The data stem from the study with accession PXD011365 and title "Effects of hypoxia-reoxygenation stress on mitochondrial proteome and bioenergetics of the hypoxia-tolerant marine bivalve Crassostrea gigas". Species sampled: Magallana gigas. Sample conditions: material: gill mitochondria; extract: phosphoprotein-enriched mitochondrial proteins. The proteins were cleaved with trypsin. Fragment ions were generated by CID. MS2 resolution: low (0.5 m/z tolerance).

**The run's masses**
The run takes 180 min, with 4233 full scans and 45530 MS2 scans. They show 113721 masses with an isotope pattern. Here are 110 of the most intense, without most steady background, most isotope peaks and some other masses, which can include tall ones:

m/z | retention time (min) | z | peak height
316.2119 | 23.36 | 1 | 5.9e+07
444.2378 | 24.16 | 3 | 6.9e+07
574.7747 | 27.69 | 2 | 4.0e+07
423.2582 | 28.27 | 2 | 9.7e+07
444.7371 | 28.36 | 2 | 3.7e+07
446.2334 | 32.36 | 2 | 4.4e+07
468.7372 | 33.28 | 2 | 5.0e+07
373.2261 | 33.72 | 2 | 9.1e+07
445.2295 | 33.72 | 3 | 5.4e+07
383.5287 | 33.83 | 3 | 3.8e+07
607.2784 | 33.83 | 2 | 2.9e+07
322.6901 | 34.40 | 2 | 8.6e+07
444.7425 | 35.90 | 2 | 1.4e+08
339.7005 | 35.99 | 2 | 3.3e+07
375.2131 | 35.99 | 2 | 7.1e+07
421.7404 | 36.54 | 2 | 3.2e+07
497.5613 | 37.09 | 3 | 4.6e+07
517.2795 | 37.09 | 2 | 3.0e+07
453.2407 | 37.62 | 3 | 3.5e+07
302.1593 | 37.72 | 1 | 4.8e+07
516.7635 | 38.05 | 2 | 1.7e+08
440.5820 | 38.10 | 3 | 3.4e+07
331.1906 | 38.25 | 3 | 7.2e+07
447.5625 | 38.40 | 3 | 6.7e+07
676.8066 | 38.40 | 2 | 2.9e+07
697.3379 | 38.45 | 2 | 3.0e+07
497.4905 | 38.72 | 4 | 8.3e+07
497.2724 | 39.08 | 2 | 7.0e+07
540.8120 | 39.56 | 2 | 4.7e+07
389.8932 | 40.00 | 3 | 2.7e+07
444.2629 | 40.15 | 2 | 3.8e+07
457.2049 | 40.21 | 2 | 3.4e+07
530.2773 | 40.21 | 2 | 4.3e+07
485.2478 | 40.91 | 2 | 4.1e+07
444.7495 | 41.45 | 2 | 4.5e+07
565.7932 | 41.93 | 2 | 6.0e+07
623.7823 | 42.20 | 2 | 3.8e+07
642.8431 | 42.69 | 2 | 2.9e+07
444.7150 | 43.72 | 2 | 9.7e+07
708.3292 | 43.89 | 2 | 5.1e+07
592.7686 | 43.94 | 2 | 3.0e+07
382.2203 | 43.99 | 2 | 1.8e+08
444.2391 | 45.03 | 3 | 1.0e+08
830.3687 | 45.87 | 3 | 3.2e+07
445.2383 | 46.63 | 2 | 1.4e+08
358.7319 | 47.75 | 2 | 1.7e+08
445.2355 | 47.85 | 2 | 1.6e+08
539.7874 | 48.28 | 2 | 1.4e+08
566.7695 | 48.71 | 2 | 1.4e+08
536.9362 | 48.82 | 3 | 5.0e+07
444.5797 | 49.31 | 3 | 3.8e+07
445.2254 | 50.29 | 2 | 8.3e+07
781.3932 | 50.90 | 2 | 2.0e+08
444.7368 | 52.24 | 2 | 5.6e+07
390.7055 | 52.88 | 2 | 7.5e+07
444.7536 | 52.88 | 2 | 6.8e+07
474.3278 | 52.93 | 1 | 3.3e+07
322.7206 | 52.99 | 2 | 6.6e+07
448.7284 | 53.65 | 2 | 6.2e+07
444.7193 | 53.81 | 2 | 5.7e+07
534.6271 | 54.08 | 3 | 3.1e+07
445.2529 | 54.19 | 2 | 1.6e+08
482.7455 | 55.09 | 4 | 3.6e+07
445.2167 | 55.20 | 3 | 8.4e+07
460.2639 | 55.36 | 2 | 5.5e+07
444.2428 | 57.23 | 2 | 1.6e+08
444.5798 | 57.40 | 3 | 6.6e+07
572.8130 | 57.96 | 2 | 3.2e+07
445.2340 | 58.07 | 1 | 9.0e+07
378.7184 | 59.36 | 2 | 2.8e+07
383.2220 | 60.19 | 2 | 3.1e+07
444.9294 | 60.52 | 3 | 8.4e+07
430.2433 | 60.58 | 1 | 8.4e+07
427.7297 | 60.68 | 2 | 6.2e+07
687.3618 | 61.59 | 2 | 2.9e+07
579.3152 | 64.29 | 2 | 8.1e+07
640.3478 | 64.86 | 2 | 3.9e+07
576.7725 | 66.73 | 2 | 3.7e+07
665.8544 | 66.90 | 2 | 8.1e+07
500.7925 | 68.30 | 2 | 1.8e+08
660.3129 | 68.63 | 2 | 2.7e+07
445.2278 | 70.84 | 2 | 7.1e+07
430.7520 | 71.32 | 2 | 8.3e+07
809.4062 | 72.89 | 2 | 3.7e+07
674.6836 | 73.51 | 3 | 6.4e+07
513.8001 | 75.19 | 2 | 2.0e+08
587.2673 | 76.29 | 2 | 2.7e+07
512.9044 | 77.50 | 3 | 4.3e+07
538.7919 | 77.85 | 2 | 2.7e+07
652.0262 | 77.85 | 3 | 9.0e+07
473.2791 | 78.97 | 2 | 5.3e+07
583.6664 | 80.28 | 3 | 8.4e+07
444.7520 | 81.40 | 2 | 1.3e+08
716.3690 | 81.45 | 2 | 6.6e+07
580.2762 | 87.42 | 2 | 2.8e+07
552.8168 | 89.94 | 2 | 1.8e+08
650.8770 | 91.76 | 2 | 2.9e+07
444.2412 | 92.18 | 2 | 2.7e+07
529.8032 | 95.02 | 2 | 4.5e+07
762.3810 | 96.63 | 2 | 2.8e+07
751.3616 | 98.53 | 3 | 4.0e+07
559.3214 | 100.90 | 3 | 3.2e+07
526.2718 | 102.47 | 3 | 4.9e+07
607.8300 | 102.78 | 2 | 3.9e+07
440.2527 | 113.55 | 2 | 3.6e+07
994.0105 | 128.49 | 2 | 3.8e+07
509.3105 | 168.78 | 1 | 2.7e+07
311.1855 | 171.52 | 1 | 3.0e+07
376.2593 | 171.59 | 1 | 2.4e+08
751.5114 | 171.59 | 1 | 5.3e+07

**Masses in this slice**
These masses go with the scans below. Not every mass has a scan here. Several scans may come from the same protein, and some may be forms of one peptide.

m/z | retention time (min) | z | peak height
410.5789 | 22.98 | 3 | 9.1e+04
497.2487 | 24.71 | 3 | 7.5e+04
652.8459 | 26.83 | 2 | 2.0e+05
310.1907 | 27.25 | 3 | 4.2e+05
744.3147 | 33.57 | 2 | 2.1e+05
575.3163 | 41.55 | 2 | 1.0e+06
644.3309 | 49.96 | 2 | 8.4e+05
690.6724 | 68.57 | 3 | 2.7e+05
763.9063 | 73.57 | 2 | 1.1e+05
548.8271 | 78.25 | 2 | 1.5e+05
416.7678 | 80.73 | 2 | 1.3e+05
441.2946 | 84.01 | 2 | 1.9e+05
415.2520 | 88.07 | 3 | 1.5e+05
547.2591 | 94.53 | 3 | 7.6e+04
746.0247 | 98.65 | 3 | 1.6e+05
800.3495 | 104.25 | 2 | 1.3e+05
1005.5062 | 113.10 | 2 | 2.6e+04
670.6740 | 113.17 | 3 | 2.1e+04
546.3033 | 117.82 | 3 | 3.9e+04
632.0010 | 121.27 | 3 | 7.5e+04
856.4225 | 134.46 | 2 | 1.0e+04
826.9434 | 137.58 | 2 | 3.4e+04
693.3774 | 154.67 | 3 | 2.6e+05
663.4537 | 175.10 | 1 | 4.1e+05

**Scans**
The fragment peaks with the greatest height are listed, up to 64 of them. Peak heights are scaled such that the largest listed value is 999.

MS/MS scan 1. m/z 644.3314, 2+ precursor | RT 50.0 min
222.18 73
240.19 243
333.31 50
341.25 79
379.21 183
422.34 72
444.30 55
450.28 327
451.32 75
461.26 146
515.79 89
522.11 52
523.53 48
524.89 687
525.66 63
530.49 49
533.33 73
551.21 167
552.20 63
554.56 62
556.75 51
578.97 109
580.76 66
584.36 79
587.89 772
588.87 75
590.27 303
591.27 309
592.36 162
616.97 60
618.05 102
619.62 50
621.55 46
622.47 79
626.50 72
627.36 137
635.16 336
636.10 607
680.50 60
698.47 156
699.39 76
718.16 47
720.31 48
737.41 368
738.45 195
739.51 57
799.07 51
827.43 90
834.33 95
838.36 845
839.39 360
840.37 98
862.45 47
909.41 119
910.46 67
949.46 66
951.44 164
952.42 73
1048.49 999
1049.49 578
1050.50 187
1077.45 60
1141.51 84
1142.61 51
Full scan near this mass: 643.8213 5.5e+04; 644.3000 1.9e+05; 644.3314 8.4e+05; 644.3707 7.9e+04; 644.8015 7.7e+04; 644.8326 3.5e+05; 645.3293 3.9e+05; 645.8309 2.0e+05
What it could be:
1. (-17.03)-QKPITFEQGEK	0.99
Source protein: Cdc42-like protein (CGI_10000237, K1PJ53, Magallana gigas)
Annotated peaks: 333.31 -> y(3) +GEK, 461.26 -> y(4) +Q, 590.27 -> y(5) +E, 737.41 -> y(6) +F, 838.36 -> y(7) +T, 951.44 -> y(8) +I, 1048.49 -> y(9) +P, 524.89 -> y(9)^2, 240.19 -> b(2) +(-17.03)-QK, 450.28 -> b(4) +PI, 551.21 -> b(5) +T, 698.47 -> b(6) +F, 827.43 -> b(7) +E, 1141.51 -> b(10) +QGE, 444.30 -> y(4)-NH3, 720.31 -> y(6)-NH3, 515.79 -> y(9)-H2O^2, 222.18 -> b(2)-H2O, 533.33 -> b(5)-H2O, 680.50 -> b(6)-H2O, 422.34 -> a(4), 635.16 -> parent-H2O^2, 451.32 -> b(4) isotope, 552.20 -> b(5) isotope, 699.39 -> b(6) isotope, 738.45 -> y(6) isotope, 839.39 -> y(7) isotope, 952.42 -> y(8) isotope, 1049.49 -> y(9) isotope, 1142.61 -> b(10) isotope

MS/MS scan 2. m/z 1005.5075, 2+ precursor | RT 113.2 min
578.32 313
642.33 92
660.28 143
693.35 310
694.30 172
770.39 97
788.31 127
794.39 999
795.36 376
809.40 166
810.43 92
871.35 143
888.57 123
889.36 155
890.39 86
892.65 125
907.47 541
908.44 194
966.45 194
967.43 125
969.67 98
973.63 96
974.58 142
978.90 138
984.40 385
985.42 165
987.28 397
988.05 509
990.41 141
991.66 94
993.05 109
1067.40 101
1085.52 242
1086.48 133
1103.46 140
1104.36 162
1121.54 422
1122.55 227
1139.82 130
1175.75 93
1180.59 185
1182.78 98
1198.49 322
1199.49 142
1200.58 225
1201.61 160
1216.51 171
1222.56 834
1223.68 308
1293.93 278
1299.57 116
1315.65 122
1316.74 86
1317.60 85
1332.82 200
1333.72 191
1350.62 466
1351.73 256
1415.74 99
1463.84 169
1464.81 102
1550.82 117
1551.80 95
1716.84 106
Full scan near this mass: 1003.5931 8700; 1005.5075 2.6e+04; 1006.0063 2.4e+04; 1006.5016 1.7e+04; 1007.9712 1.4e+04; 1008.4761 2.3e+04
What it could be:
1. SEDQSLQTLTLTDGQVFK	0.99
Source protein: ER membrane protein complex subunit 1 (A0A8W8KIM6, Magallana gigas)
Annotated peaks: 578.32 -> y(5), 693.35 -> y(6) +D, 794.39 -> y(7) +T, 907.47 -> y(8) +L, 1121.54 -> y(10) +LT, 1222.56 -> y(11) +T, 1350.62 -> y(12) +Q, 1463.84 -> y(13) +L, 1550.82 -> y(14) +S, 660.28 -> b(6), 788.31 -> b(7) +Q, 889.36 -> b(8) +T, 1103.46 -> b(10) +LT, 1216.51 -> b(11) +L, 1716.84 -> b(16), 642.33 -> b(6)-H2O, 871.35 -> b(8)-H2O, 984.40 -> b(9)-H2O, 1085.52 -> b(10)-H2O, 1198.49 -> b(11)-H2O, 1299.57 -> b(12)-H2O, 694.30 -> y(6) isotope, 795.36 -> y(7) isotope, 908.44 -> y(8) isotope, 1122.55 -> y(10) isotope, 1223.68 -> y(11) isotope, 1351.73 -> y(12) isotope, 1464.81 -> y(13) isotope, 1551.80 -> y(14) isotope

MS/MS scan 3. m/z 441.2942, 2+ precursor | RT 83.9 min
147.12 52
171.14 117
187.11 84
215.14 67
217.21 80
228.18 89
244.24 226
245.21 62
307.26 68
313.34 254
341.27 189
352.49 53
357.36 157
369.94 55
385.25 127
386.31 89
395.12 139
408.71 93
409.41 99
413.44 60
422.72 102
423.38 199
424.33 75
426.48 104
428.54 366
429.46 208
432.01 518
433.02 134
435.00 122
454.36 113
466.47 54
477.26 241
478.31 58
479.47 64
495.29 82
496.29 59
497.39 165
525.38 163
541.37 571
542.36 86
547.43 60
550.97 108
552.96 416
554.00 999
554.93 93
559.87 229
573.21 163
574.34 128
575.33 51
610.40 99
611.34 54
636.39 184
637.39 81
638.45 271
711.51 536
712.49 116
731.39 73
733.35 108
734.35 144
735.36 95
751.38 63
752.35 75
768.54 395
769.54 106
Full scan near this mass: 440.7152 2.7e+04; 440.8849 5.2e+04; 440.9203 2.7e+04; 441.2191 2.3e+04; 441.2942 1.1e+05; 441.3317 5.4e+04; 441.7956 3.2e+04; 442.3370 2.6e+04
What it could be:
1. LGGLLALPK	0.99
Source protein: ER membrane protein complex subunit 1 (A0A8W8KIM6, Magallana gigas)
Annotated peaks: 147.12 -> y(1) +K, 244.24 -> y(2) +P, 357.36 -> y(3) +L, 428.54 -> y(4) +A, 541.37 -> y(5) +L, 711.51 -> y(7) +GL, 768.54 -> y(8) +G, 171.14 -> b(2) +LG, 228.18 -> b(3) +G, 341.27 -> b(4) +L, 454.36 -> b(5) +L, 525.38 -> b(6) +A, 638.45 -> b(7) +L, 497.39 -> a(6), 432.01 -> parent-H2O^2, 542.36 -> y(5) isotope, 712.49 -> y(7) isotope, 769.54 -> y(8) isotope

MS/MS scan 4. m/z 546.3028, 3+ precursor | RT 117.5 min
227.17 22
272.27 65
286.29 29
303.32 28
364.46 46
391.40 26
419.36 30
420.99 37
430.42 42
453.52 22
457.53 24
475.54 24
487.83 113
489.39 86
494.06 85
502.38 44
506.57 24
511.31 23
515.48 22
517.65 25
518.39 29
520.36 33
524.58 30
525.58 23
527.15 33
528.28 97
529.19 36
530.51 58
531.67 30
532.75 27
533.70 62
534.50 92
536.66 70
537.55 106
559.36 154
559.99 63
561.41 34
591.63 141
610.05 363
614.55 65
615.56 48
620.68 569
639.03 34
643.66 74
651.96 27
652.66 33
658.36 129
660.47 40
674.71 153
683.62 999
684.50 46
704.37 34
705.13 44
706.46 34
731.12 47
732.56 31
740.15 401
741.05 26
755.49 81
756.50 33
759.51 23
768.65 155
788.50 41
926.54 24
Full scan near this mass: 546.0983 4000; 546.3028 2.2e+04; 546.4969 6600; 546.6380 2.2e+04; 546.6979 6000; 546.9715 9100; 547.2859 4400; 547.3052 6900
What it could be:
1. TGLFTPDKAFEAIVK	0.99
Source protein: Dynamin (A0A8W8LHN7, Magallana gigas)
Annotated peaks: 430.42 -> y(4), 559.36 -> y(5) +E, 706.46 -> y(6) +F, 610.05 -> y(11)^2, 683.62 -> y(12)^2 +F, 740.15 -> y(13)^2 +L, 494.06 -> y(13)^3, 768.65 -> y(14)^2 +G, 272.27 -> b(3) +TGL, 419.36 -> b(4) +F, 520.36 -> b(5) +T, 487.83 -> y(13)-H2O^3, 674.71 -> y(12)-H2O^2 or y(12)-NH3^2

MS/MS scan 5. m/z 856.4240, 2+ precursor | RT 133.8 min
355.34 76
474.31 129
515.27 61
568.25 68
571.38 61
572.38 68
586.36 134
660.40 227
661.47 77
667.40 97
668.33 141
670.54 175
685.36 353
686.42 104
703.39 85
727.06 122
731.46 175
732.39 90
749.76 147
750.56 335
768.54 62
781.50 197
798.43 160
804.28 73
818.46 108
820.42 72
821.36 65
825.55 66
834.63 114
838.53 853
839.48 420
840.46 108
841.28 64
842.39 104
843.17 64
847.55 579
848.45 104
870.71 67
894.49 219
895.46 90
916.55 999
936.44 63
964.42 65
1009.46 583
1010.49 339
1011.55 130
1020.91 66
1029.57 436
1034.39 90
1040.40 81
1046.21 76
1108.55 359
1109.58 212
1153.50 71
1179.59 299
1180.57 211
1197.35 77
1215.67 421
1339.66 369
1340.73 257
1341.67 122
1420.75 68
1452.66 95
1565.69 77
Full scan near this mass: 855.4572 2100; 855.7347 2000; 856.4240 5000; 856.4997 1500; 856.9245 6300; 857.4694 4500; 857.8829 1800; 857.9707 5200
What it could be:
1. TGTIC(+57.02)AVDYAWDVLK	0.99
Source protein: protein-tyrosine-phosphatase (CGI_10007013, K1QU94, Magallana gigas)
Annotated peaks: 474.31 -> y(4), 660.40 -> y(5) +W, 731.46 -> y(6) +A, 894.49 -> y(7) +Y, 1009.46 -> y(8) +D, 1108.55 -> y(9) +V, 1179.59 -> y(10) +A, 1339.66 -> y(11) +C(+57.02), 670.54 -> y(11)^2, 727.06 -> y(12)^2 +I, 703.39 -> b(7), 818.46 -> b(8) +D, 1565.69 -> b(14), 768.54 -> y(13)-H2O^2, 355.34 -> b(4)-H2O, 515.27 -> b(5)-H2O, 586.36 -> b(6)-H2O, 685.36 -> b(7)-H2O, 964.42 -> b(9)-NH3, 1034.39 -> b(10)-H2O, 1452.66 -> b(13) or y(12), 847.55 -> parent-H2O^2, 661.47 -> y(5) isotope, 686.42 -> b(7)-H2O isotope, 732.39 -> y(6) isotope, 895.46 -> y(7) isotope, 1010.49 -> y(8) isotope, 1109.58 -> y(9) isotope, 1180.57 -> y(10) isotope, 1340.73 -> y(11) isotope

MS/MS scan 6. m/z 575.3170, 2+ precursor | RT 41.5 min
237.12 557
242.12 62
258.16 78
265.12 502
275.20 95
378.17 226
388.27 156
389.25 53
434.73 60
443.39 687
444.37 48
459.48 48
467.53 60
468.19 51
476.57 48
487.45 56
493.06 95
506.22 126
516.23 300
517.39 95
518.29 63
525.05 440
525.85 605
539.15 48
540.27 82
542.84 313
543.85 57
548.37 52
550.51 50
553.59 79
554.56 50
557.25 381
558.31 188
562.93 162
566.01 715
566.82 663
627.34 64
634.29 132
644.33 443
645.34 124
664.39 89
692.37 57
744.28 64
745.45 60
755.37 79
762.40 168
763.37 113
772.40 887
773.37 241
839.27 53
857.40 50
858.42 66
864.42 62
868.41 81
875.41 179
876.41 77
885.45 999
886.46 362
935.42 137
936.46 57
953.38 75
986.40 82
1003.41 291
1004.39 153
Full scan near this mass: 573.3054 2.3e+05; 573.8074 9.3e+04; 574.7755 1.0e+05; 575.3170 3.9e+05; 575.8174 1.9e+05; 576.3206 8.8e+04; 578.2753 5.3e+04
What it could be:
1. TYIQQQLQK	0.99
Source protein: ER membrane protein complex subunit 1 (A0A8W8KIM6, Magallana gigas)
Annotated peaks: 275.20 -> y(2) +QK, 388.27 -> y(3) +L, 516.23 -> y(4) +Q, 644.33 -> y(5) +Q, 772.40 -> y(6) +Q, 885.45 -> y(7) +I, 443.39 -> y(7)^2, 525.05 -> y(8)^2 +Y, 265.12 -> b(2) +TY, 378.17 -> b(3) +I, 506.22 -> b(4) +Q, 634.29 -> b(5) +Q, 762.40 -> b(6) +Q, 875.41 -> b(7) +L, 1003.41 -> b(8) +Q, 258.16 -> y(2)-NH3, 627.34 -> y(5)-NH3, 755.37 -> y(6)-NH3, 868.41 -> y(7)-NH3, 744.28 -> b(6)-H2O, 857.40 -> b(7)-H2O, 858.42 -> b(7)-NH3, 986.40 -> b(8)-NH3, 237.12 -> a(2), 566.01 -> parent-H2O^2, 389.25 -> y(3) isotope, 517.39 -> y(4) isotope, 645.34 -> y(5) isotope, 773.37 -> y(6) isotope, 876.41 -> b(7) isotope, 886.46 -> y(7) isotope, 1004.39 -> b(8) isotope

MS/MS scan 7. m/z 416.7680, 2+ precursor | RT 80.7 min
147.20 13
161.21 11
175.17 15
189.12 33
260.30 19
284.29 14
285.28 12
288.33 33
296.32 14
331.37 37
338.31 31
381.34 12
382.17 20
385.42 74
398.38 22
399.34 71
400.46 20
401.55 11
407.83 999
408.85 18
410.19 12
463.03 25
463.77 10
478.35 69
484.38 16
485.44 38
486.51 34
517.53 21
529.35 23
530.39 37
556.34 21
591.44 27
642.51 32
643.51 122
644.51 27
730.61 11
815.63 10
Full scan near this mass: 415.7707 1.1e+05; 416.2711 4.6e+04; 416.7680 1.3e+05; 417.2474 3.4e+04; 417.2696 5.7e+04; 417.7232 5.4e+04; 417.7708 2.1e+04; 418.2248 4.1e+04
What it could be:
1. QIIFALK	0.85
Source protein: ER membrane protein complex subunit 1 (A0A8W8KIM6, Magallana gigas)
Annotated peaks: 331.37 -> y(3) +ALK, 478.35 -> y(4) +F, 591.44 -> y(5) +I, 338.31 -> b(3)-NH3, 485.44 -> b(4)-NH3, 556.34 -> b(5)-NH3, 407.83 -> parent-H2O^2

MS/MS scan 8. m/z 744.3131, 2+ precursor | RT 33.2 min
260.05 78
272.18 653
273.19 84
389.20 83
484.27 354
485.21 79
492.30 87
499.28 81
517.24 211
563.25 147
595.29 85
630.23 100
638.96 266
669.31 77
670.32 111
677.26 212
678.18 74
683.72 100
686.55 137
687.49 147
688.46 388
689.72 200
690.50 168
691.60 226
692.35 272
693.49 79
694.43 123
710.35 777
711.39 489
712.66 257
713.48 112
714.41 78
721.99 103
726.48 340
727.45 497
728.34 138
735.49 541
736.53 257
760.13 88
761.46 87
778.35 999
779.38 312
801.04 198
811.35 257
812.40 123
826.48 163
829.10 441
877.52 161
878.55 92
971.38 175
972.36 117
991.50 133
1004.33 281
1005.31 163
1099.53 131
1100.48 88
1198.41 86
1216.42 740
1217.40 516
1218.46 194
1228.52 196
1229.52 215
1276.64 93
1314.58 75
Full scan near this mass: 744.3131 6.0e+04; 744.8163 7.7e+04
What it could be:
1. C(+57.02)VEQC(+57.02)TPEPDPR	0.99
Source protein: SPARC/Testican calcium-binding domain-containing protein (CGI_10005088, K1PSI4, Magallana gigas)
Annotated peaks: 272.18 -> y(2) +PR, 484.27 -> y(4) +PD, 710.35 -> y(6) +PE, 811.35 -> y(7) +T, 971.38 -> y(8) +C(+57.02), 1099.53 -> y(9) +Q, 1228.52 -> y(10) +E, 260.05 -> b(2) +C(+57.02)V, 389.20 -> b(3) +E, 517.24 -> b(4) +Q, 677.26 -> b(5) +C(+57.02), 778.35 -> b(6) +T, 1004.33 -> b(8) +PE, 1216.42 -> b(10) +PD, 595.29 -> y(5)-H2O, 692.35 -> y(6)-H2O, 499.28 -> b(4)-H2O, 1198.41 -> b(10)-H2O, 735.49 -> parent-H2O^2, 485.21 -> y(4) isotope, 678.18 -> b(5) isotope, 693.49 -> y(6)-H2O isotope, 779.38 -> b(6) isotope, 812.40 -> y(7) isotope, 972.36 -> y(8) isotope, 1005.31 -> b(8) isotope, 1100.48 -> y(9) isotope, 1217.40 -> b(10) isotope

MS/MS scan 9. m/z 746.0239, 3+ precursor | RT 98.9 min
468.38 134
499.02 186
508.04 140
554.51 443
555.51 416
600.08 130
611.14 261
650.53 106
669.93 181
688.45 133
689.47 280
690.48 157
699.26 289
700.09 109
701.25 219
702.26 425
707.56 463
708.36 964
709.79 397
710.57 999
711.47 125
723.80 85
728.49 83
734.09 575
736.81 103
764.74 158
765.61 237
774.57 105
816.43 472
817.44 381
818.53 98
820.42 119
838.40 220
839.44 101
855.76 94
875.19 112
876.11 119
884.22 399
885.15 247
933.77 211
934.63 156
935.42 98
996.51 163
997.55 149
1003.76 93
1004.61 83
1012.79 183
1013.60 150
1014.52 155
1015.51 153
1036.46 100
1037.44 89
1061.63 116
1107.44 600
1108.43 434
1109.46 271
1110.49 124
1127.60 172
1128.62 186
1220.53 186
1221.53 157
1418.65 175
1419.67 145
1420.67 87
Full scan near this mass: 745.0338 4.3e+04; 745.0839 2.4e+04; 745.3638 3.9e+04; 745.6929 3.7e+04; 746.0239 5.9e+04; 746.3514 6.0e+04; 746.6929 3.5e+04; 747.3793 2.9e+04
What it could be: no confident match

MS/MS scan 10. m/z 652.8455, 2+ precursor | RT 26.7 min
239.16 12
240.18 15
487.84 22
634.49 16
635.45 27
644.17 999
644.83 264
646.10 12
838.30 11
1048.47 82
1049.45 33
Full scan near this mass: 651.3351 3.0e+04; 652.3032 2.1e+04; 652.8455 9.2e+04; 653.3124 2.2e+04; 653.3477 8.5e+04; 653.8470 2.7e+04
What it could be:
1. QKPITFEQGEK	0.60
Source protein: Cdc42-like protein (CGI_10000237, K1PJ53, Magallana gigas), if the peptide is right
Annotated peaks: 1048.47 -> y(9), 239.16 -> b(2)-H2O, 240.18 -> b(2)-NH3, 644.17 -> parent-H2O^2, 1049.45 -> y(9) isotope

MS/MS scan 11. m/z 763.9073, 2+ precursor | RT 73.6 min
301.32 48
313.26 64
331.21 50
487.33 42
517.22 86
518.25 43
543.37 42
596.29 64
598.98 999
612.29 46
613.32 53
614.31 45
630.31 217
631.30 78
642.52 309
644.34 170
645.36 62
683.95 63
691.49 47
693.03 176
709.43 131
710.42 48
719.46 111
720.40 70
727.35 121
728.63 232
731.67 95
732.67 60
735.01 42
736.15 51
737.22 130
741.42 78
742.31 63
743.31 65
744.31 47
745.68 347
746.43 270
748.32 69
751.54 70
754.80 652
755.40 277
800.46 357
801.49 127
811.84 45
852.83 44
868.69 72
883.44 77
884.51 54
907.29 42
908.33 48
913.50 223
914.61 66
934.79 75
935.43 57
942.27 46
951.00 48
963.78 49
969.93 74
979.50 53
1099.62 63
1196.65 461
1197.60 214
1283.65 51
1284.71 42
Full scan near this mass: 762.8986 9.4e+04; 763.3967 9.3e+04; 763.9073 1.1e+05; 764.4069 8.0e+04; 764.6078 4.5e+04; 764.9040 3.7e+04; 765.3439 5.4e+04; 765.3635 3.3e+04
What it could be:
1. AATSPGELGVTIEGPK	0.99
Source protein: a variant or close relative of Filamin-C (CGI_10003521, K1PW06, Magallana gigas)
Annotated peaks: 301.32 -> y(3) +GPK, 543.37 -> y(5) +IE, 644.34 -> y(6) +T, 743.31 -> y(7) +V, 800.46 -> y(8) +G, 913.50 -> y(9) +L, 1099.62 -> y(11) +GE, 1196.65 -> y(12) +P, 598.98 -> y(12)^2, 642.52 -> y(13)^2 +S, 693.03 -> y(14)^2 +T, 728.63 -> y(15)^2 +A, 331.21 -> b(4), 614.31 -> b(7) +PGE, 727.35 -> b(8) +L, 883.44 -> b(10) +GV, 719.46 -> y(15)-H2O^2, 313.26 -> b(4)-H2O, 596.29 -> b(7)-H2O, 709.43 -> b(8)-H2O, 754.80 -> parent-H2O^2, 645.36 -> y(6) isotope, 710.42 -> b(8)-H2O isotope, 801.49 -> y(8) isotope, 884.51 -> b(10) isotope, 914.61 -> y(9) isotope, 1197.60 -> y(12) isotope

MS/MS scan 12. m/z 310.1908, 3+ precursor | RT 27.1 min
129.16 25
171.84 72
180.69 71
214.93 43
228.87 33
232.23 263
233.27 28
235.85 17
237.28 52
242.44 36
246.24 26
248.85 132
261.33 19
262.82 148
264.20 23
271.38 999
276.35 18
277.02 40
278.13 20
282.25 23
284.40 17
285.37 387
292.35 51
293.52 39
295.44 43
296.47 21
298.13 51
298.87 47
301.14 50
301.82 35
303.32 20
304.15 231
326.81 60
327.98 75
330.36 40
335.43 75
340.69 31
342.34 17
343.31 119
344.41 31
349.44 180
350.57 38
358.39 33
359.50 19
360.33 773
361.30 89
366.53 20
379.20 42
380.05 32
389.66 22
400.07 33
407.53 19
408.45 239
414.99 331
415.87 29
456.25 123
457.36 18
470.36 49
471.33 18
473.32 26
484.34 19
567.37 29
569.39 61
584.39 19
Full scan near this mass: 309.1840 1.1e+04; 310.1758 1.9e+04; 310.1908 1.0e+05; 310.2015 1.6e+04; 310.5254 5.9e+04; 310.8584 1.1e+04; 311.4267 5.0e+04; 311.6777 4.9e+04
What it could be:
1. IGRLEGGVK	0.80
2. GDIIGLKGR	0.15
The fragments do not clearly separate these candidates.
Annotated peaks, assuming the first: 246.24 -> y(2) +VK, 360.33 -> y(4) +GG, 408.45 -> y(8)^2, 569.39 -> b(5), 285.37 -> b(5)^2, 343.31 -> y(4)-NH3, 361.30 -> y(4) isotope

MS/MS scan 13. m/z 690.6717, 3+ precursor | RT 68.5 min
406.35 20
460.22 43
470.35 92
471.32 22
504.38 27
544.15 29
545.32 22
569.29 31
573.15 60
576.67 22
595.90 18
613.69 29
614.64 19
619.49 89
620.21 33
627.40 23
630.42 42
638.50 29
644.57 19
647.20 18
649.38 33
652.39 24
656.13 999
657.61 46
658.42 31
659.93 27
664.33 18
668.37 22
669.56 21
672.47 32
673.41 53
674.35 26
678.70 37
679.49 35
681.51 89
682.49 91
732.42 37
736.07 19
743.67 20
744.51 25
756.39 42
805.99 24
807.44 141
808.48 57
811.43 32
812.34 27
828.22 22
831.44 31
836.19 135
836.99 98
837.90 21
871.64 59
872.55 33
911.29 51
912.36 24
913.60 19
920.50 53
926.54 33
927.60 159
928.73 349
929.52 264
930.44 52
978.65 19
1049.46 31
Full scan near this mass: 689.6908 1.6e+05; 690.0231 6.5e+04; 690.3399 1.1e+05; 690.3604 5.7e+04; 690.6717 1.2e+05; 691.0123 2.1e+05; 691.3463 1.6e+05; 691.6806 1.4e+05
What it could be:
1. KLSGAGIEPQYDPSTYKTD	0.90
Source protein: Short-chain dehydrogenase/reductase 3 (CGI_10009121, K1Q0Z3, Magallana gigas)
Annotated peaks: 811.43 -> y(7), 926.54 -> y(8) +D, 807.44 -> y(14)^2, 756.39 -> b(8)

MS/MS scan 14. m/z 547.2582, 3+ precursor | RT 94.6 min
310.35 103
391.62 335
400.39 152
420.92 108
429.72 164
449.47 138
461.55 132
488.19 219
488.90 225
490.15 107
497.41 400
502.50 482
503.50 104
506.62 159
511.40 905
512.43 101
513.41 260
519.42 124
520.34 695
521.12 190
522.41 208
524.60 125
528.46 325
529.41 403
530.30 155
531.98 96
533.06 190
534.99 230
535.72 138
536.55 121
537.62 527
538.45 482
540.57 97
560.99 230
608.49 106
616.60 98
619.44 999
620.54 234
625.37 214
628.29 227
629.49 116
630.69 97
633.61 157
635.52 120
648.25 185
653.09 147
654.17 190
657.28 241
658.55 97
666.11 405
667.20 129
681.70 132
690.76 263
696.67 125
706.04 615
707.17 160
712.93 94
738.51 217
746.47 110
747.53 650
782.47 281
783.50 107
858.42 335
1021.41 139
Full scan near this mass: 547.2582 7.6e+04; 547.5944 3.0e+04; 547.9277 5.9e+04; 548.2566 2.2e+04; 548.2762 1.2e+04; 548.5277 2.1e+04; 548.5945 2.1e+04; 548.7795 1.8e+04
What it could be:
1. RNELDDDYVEMLK	0.99
Source protein: SPARC/Testican calcium-binding domain-containing protein (CGI_10005088, K1PSI4, Magallana gigas)
Annotated peaks: 520.34 -> y(4), 619.44 -> y(5) +V, 310.35 -> y(5)^2, 782.47 -> y(6) +Y, 391.62 -> y(6)^2, 449.47 -> y(7)^2 +D, 513.41 -> b(4), 628.29 -> b(5) +D, 858.42 -> b(7) +DD, 429.72 -> b(7)^2, 1021.41 -> b(8) +Y, 511.40 -> b(8)^2, 560.99 -> b(9)^2 +V, 625.37 -> b(10)^2 +E, 690.76 -> b(11)^2 +M, 747.53 -> b(12)^2 +L, 420.92 -> b(7)-H2O^2, 502.50 -> b(8)-H2O^2, 738.51 -> b(12)-H2O^2, 620.54 -> y(5) isotope, 629.49 -> b(5) isotope, 783.50 -> y(6) isotope

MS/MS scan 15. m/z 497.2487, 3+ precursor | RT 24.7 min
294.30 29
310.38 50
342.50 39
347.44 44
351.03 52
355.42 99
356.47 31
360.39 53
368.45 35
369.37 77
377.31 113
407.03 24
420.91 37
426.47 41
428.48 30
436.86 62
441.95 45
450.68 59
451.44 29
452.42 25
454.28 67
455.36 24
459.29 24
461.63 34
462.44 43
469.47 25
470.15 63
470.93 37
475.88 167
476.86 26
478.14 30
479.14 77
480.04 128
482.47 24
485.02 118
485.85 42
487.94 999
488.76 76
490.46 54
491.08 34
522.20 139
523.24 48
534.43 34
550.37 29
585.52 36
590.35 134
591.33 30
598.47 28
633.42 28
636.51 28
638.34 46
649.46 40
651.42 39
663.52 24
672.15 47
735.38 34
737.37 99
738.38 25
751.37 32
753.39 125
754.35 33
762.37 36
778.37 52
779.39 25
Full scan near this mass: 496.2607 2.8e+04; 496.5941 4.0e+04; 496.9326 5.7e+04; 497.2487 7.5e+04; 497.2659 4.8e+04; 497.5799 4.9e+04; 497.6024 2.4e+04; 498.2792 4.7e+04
What it could be:
1. TSSHGPAVYSEVQK	0.70
Source protein: protein-tyrosine-phosphatase (CGI_10007013, K1QU94, Magallana gigas), if the peptide is right
Annotated peaks: 590.35 -> y(5), 753.39 -> y(6) +Y, 377.31 -> y(6)^2, 470.15 -> b(5), 638.34 -> b(7) +PA, 737.37 -> b(8) +V, 591.33 -> y(5) isotope, 738.38 -> b(8) isotope, 754.35 -> y(6) isotope

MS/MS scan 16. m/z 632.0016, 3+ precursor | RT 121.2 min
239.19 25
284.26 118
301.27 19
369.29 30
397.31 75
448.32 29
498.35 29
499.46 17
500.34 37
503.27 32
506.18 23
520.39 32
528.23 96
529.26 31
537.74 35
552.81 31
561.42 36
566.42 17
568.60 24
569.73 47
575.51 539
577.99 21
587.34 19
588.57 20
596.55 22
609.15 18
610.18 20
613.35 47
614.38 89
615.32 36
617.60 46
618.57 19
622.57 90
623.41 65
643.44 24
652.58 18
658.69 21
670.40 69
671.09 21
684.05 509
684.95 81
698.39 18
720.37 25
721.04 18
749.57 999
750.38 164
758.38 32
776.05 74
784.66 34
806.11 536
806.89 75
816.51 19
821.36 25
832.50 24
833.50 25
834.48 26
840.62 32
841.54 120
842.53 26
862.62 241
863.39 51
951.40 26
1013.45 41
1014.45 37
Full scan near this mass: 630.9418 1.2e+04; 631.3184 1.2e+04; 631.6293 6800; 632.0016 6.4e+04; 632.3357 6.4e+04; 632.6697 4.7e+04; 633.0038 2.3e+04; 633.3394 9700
What it could be:
1. GILLMDPDNQIHVFPGK	0.99
Source protein: ER membrane protein complex subunit 1 (A0A8W8KIM6, Magallana gigas)
Annotated peaks: 448.32 -> y(4), 520.39 -> y(9)^2, 577.99 -> y(10)^2 +D, 684.05 -> y(12)^2 +DP, 749.57 -> y(13)^2 +M, 806.11 -> y(14)^2 +L, 862.62 -> y(15)^2 +L, 575.51 -> y(15)^3, 284.26 -> b(3) +GIL, 397.31 -> b(4) +L, 528.23 -> b(5) +M, 643.44 -> b(6) +D

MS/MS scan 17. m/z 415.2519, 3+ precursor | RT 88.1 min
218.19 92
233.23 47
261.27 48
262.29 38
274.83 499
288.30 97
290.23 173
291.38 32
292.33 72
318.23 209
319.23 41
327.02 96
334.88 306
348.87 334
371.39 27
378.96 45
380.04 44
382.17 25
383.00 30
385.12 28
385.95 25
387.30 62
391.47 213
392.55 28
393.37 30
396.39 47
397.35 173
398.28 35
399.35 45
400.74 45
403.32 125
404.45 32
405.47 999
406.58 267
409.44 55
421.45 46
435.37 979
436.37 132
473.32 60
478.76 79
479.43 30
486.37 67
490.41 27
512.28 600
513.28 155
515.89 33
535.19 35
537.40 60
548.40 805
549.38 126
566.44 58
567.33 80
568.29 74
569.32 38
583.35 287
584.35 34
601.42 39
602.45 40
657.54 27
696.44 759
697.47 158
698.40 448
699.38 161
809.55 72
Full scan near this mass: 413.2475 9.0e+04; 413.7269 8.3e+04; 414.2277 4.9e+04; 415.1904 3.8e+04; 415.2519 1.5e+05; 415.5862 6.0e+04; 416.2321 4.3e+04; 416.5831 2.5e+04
What it could be:
1. KVEEPLIFLR	0.99
Source protein: ER membrane protein complex subunit 1 (A0A8W8KIM6, Magallana gigas)
Annotated peaks: 288.30 -> y(2) +LR, 435.37 -> y(3) +F, 218.19 -> y(3)^2, 548.40 -> y(4) +I, 274.83 -> y(4)^2, 486.37 -> b(4), 583.35 -> b(5) +P, 292.33 -> b(5)^2, 696.44 -> b(6) +L, 348.87 -> b(6)^2, 809.55 -> b(7) +I, 405.47 -> b(7)^2, 436.37 -> y(3) isotope, 549.38 -> y(4) isotope, 584.35 -> b(5) isotope, 697.47 -> b(6) isotope

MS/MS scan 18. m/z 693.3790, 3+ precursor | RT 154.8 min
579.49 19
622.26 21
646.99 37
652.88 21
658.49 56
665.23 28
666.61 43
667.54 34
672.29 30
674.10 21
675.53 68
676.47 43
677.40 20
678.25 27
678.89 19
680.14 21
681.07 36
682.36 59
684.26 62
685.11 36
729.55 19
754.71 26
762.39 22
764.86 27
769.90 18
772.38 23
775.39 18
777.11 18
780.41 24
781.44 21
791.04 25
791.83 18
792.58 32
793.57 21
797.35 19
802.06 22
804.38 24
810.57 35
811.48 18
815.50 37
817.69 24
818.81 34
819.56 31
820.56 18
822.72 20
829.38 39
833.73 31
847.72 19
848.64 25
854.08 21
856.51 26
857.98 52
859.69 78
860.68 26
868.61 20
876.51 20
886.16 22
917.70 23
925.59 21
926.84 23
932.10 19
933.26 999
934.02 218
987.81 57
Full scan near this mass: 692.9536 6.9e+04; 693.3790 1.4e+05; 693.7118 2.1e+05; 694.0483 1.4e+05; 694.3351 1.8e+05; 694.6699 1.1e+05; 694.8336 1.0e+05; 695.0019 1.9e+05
What it could be:
1. NVFDEAILAALEPPEPPKK	0.85
Source protein: Cdc42-like protein (CGI_10000237, K1PJ53, Magallana gigas)
Annotated peaks: 933.26 -> y(17)^2

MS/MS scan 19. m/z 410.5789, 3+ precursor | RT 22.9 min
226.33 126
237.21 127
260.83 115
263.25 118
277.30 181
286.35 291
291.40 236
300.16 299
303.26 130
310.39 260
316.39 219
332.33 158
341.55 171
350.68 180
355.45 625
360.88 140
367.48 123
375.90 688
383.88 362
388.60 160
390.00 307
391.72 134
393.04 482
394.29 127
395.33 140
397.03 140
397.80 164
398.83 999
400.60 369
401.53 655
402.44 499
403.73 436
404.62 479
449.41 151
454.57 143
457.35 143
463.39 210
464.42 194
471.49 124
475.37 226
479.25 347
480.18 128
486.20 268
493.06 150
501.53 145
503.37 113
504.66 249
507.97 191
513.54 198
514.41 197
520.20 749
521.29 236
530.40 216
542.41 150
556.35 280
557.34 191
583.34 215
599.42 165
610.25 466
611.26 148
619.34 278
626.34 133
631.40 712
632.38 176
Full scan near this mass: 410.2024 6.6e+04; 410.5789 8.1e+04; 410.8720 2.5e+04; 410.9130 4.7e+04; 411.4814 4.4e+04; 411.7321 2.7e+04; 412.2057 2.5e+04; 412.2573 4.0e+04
What it could be:
1. KQQTITQVVGK	0.90
Source protein: ER membrane protein complex subunit 1 (A0A8W8KIM6, Magallana gigas)
Annotated peaks: 303.26 -> y(3) +VGK, 530.40 -> y(5) +QV, 631.40 -> y(6) +T, 316.39 -> y(6)^2, 486.20 -> b(4), 599.42 -> b(5) +I, 300.16 -> b(5)^2, 350.68 -> b(6)^2 +T, 542.41 -> b(10)^2 or y(10)-H2O^2, 404.62 -> parent-H2O^3, 632.38 -> y(6) isotope

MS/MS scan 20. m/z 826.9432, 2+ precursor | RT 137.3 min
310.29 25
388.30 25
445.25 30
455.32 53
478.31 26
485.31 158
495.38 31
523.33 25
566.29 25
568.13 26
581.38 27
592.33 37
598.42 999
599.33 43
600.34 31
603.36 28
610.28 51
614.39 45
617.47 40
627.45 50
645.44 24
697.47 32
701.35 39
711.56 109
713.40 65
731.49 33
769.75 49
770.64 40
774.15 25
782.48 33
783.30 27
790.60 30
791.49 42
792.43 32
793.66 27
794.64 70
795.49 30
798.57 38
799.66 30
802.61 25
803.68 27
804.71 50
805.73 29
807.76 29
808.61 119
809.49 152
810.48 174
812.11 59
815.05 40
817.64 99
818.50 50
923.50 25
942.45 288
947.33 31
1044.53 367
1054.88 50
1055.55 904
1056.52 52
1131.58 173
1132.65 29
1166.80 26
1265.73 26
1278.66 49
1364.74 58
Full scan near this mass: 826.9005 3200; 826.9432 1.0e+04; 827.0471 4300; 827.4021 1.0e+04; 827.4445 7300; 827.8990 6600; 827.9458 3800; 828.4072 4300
What it could be:
1. (+42.01)-AGNVGMEQLIPIVNR	0.90
Source protein: Dynamin (A0A8W8LHN7, Magallana gigas)
Annotated peaks: 388.30 -> y(3) +VNR, 598.42 -> y(5) +PI, 711.56 -> y(6) +I, 701.35 -> b(7), 942.45 -> b(9) +QL, 1055.55 -> b(10) +I, 1265.73 -> b(12) +PI, 1364.74 -> b(13) +V, 581.38 -> y(5)-NH3, 817.64 -> parent-H2O^2, 599.33 -> y(5) isotope, 1056.52 -> b(10) isotope

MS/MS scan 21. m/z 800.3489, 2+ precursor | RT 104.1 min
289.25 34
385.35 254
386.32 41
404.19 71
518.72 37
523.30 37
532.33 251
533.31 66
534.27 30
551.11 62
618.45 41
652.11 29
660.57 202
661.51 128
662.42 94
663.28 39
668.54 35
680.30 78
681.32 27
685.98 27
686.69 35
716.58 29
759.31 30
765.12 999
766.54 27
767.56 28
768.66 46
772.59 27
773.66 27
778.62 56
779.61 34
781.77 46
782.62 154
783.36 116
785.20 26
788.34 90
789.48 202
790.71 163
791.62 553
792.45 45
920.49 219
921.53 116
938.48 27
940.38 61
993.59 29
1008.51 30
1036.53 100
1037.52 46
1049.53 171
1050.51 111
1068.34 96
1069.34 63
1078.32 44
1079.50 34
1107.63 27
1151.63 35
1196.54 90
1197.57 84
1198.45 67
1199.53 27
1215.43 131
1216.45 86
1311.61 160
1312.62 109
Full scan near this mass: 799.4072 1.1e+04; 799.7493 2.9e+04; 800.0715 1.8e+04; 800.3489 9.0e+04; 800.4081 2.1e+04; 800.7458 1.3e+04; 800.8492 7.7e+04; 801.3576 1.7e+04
What it could be:
1. C(+57.02)QDFEMEQFPLR	0.99
Source protein: SPARC/Testican calcium-binding domain-containing protein (CGI_10005088, K1PSI4, Magallana gigas)
Annotated peaks: 385.35 -> y(3) +PLR, 532.33 -> y(4) +F, 660.57 -> y(5) +Q, 789.48 -> y(6) +E, 920.49 -> y(7) +M, 1049.53 -> y(8) +E, 1196.54 -> y(9) +F, 1311.61 -> y(10) +D, 289.25 -> b(2) +C(+57.02)Q, 404.19 -> b(3) +D, 551.11 -> b(4) +F, 680.30 -> b(5) +E, 940.38 -> b(7) +ME, 1068.34 -> b(8) +Q, 1215.43 -> b(9) +F, 523.30 -> a(4), 791.62 -> parent-H2O^2, 386.32 -> y(3) isotope, 681.32 -> b(5) isotope, 921.53 -> y(7) isotope, 1050.51 -> y(8) isotope, 1069.34 -> b(8) isotope, 1197.57 -> y(9) isotope, 1216.45 -> b(9) isotope, 1312.62 -> y(10) isotope

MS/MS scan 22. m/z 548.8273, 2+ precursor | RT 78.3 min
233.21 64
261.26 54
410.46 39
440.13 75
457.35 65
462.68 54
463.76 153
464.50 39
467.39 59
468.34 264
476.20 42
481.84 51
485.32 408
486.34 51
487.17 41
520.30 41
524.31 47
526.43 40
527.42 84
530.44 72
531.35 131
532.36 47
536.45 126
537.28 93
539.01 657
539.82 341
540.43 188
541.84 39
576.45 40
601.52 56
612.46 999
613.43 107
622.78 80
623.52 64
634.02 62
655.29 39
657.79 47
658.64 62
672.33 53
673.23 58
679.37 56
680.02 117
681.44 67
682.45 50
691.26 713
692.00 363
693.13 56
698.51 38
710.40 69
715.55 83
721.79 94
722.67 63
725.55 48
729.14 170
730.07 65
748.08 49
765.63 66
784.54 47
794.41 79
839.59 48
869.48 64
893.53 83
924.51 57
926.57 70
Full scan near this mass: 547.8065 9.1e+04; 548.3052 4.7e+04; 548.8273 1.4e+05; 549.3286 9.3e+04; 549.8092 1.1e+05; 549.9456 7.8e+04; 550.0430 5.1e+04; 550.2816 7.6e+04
What it could be:
1. GISNIPINLR	0.80
Source protein: Dynamin (A0A8W8LHN7, Magallana gigas), if the peptide is right
Annotated peaks: 612.46 -> y(5), 725.55 -> y(6) +I, 839.59 -> y(7) +N, 926.57 -> y(8) +S, 463.76 -> y(8)^2, 485.32 -> b(5), 467.39 -> b(5)-H2O, 468.34 -> b(5)-NH3, 486.34 -> b(5) isotope, 613.43 -> y(5) isotope

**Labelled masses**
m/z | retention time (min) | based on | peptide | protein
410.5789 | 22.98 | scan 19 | KQQTITQVVGK | ER membrane protein complex subunit 1 (A0A8W8KIM6)
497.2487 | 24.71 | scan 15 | TSSHGPAVYSEVQK (uncertain) | protein-tyrosine-phosphatase (K1QU94), if the peptide is right
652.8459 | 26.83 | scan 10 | QKPITFEQGEK (uncertain) | Cdc42-like protein (K1PJ53), if the peptide is right
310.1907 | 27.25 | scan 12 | IGRLEGGVK (uncertain) | -
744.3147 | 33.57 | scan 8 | C(+57.02)VEQC(+57.02)TPEPDPR | SPARC/Testican calcium-binding domain-containing protein (K1PSI4)
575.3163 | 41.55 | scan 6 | TYIQQQLQK | ER membrane protein complex subunit 1 (A0A8W8KIM6)
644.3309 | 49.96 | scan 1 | (-17.03)-QKPITFEQGEK | Cdc42-like protein (K1PJ53)
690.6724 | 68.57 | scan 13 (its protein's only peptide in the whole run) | KLSGAGIEPQYDPSTYKTD | Short-chain dehydrogenase/reductase 3 (K1Q0Z3) (rests on one peptide)
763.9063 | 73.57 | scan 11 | AATSPGELGVTIEGPK | a variant or close relative of Filamin-C (K1PW06)
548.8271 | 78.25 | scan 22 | GISNIPINLR (uncertain) | Dynamin (A0A8W8LHN7), if the peptide is right
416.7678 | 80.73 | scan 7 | QIIFALK | ER membrane protein complex subunit 1 (A0A8W8KIM6)
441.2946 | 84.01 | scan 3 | LGGLLALPK | ER membrane protein complex subunit 1 (A0A8W8KIM6)
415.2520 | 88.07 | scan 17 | KVEEPLIFLR | ER membrane protein complex subunit 1 (A0A8W8KIM6)
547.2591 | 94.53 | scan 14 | RNELDDDYVEMLK | SPARC/Testican calcium-binding domain-containing protein (K1PSI4)
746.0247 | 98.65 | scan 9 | no label | -
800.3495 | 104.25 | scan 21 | C(+57.02)QDFEMEQFPLR | SPARC/Testican calcium-binding domain-containing protein (K1PSI4)
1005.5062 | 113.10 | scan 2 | SEDQSLQTLTLTDGQVFK | ER membrane protein complex subunit 1 (A0A8W8KIM6)
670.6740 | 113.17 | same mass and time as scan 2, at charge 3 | SEDQSLQTLTLTDGQVFK | ER membrane protein complex subunit 1 (A0A8W8KIM6)
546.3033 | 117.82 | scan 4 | TGLFTPDKAFEAIVK | Dynamin (A0A8W8LHN7)
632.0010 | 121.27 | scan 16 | GILLMDPDNQIHVFPGK | ER membrane protein complex subunit 1 (A0A8W8KIM6)
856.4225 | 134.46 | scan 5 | TGTIC(+57.02)AVDYAWDVLK | protein-tyrosine-phosphatase (K1QU94)
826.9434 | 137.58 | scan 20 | (+42.01)-AGNVGMEQLIPIVNR | Dynamin (A0A8W8LHN7)
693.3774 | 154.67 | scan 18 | NVFDEAILAALEPPEPPKK | Cdc42-like protein (K1PJ53)
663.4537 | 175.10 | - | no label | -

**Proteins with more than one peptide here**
- Scans 1 and 18: 2 peptides of Cdc42-like protein (CGI_10000237, K1PJ53, Magallana gigas). These scans cover residues 134-144 and 167-185 of its 191 residues. Scan 10 may belong here too.
- Scans 2, 3, 6, 7, 16, 17 and 19: 7 peptides of ER membrane protein complex subunit 1 (A0A8W8KIM6, Magallana gigas). These scans cover residues 243-260, 282-291, 462-470, 617-633, 682-692 and 844-859 of its 977 residues.
- Scans 4 and 20: 2 peptides of Dynamin (A0A8W8LHN7, Magallana gigas). These scans cover residues 2-16 and 401-415 of its 891 residues. Scan 22 may belong here too.
- Scans 8, 14 and 21: 3 peptides of SPARC/Testican calcium-binding domain-containing protein (CGI_10005088, K1PSI4, Magallana gigas). These scans cover residues 95-106, 159-170 and 185-197 of its 290 residues.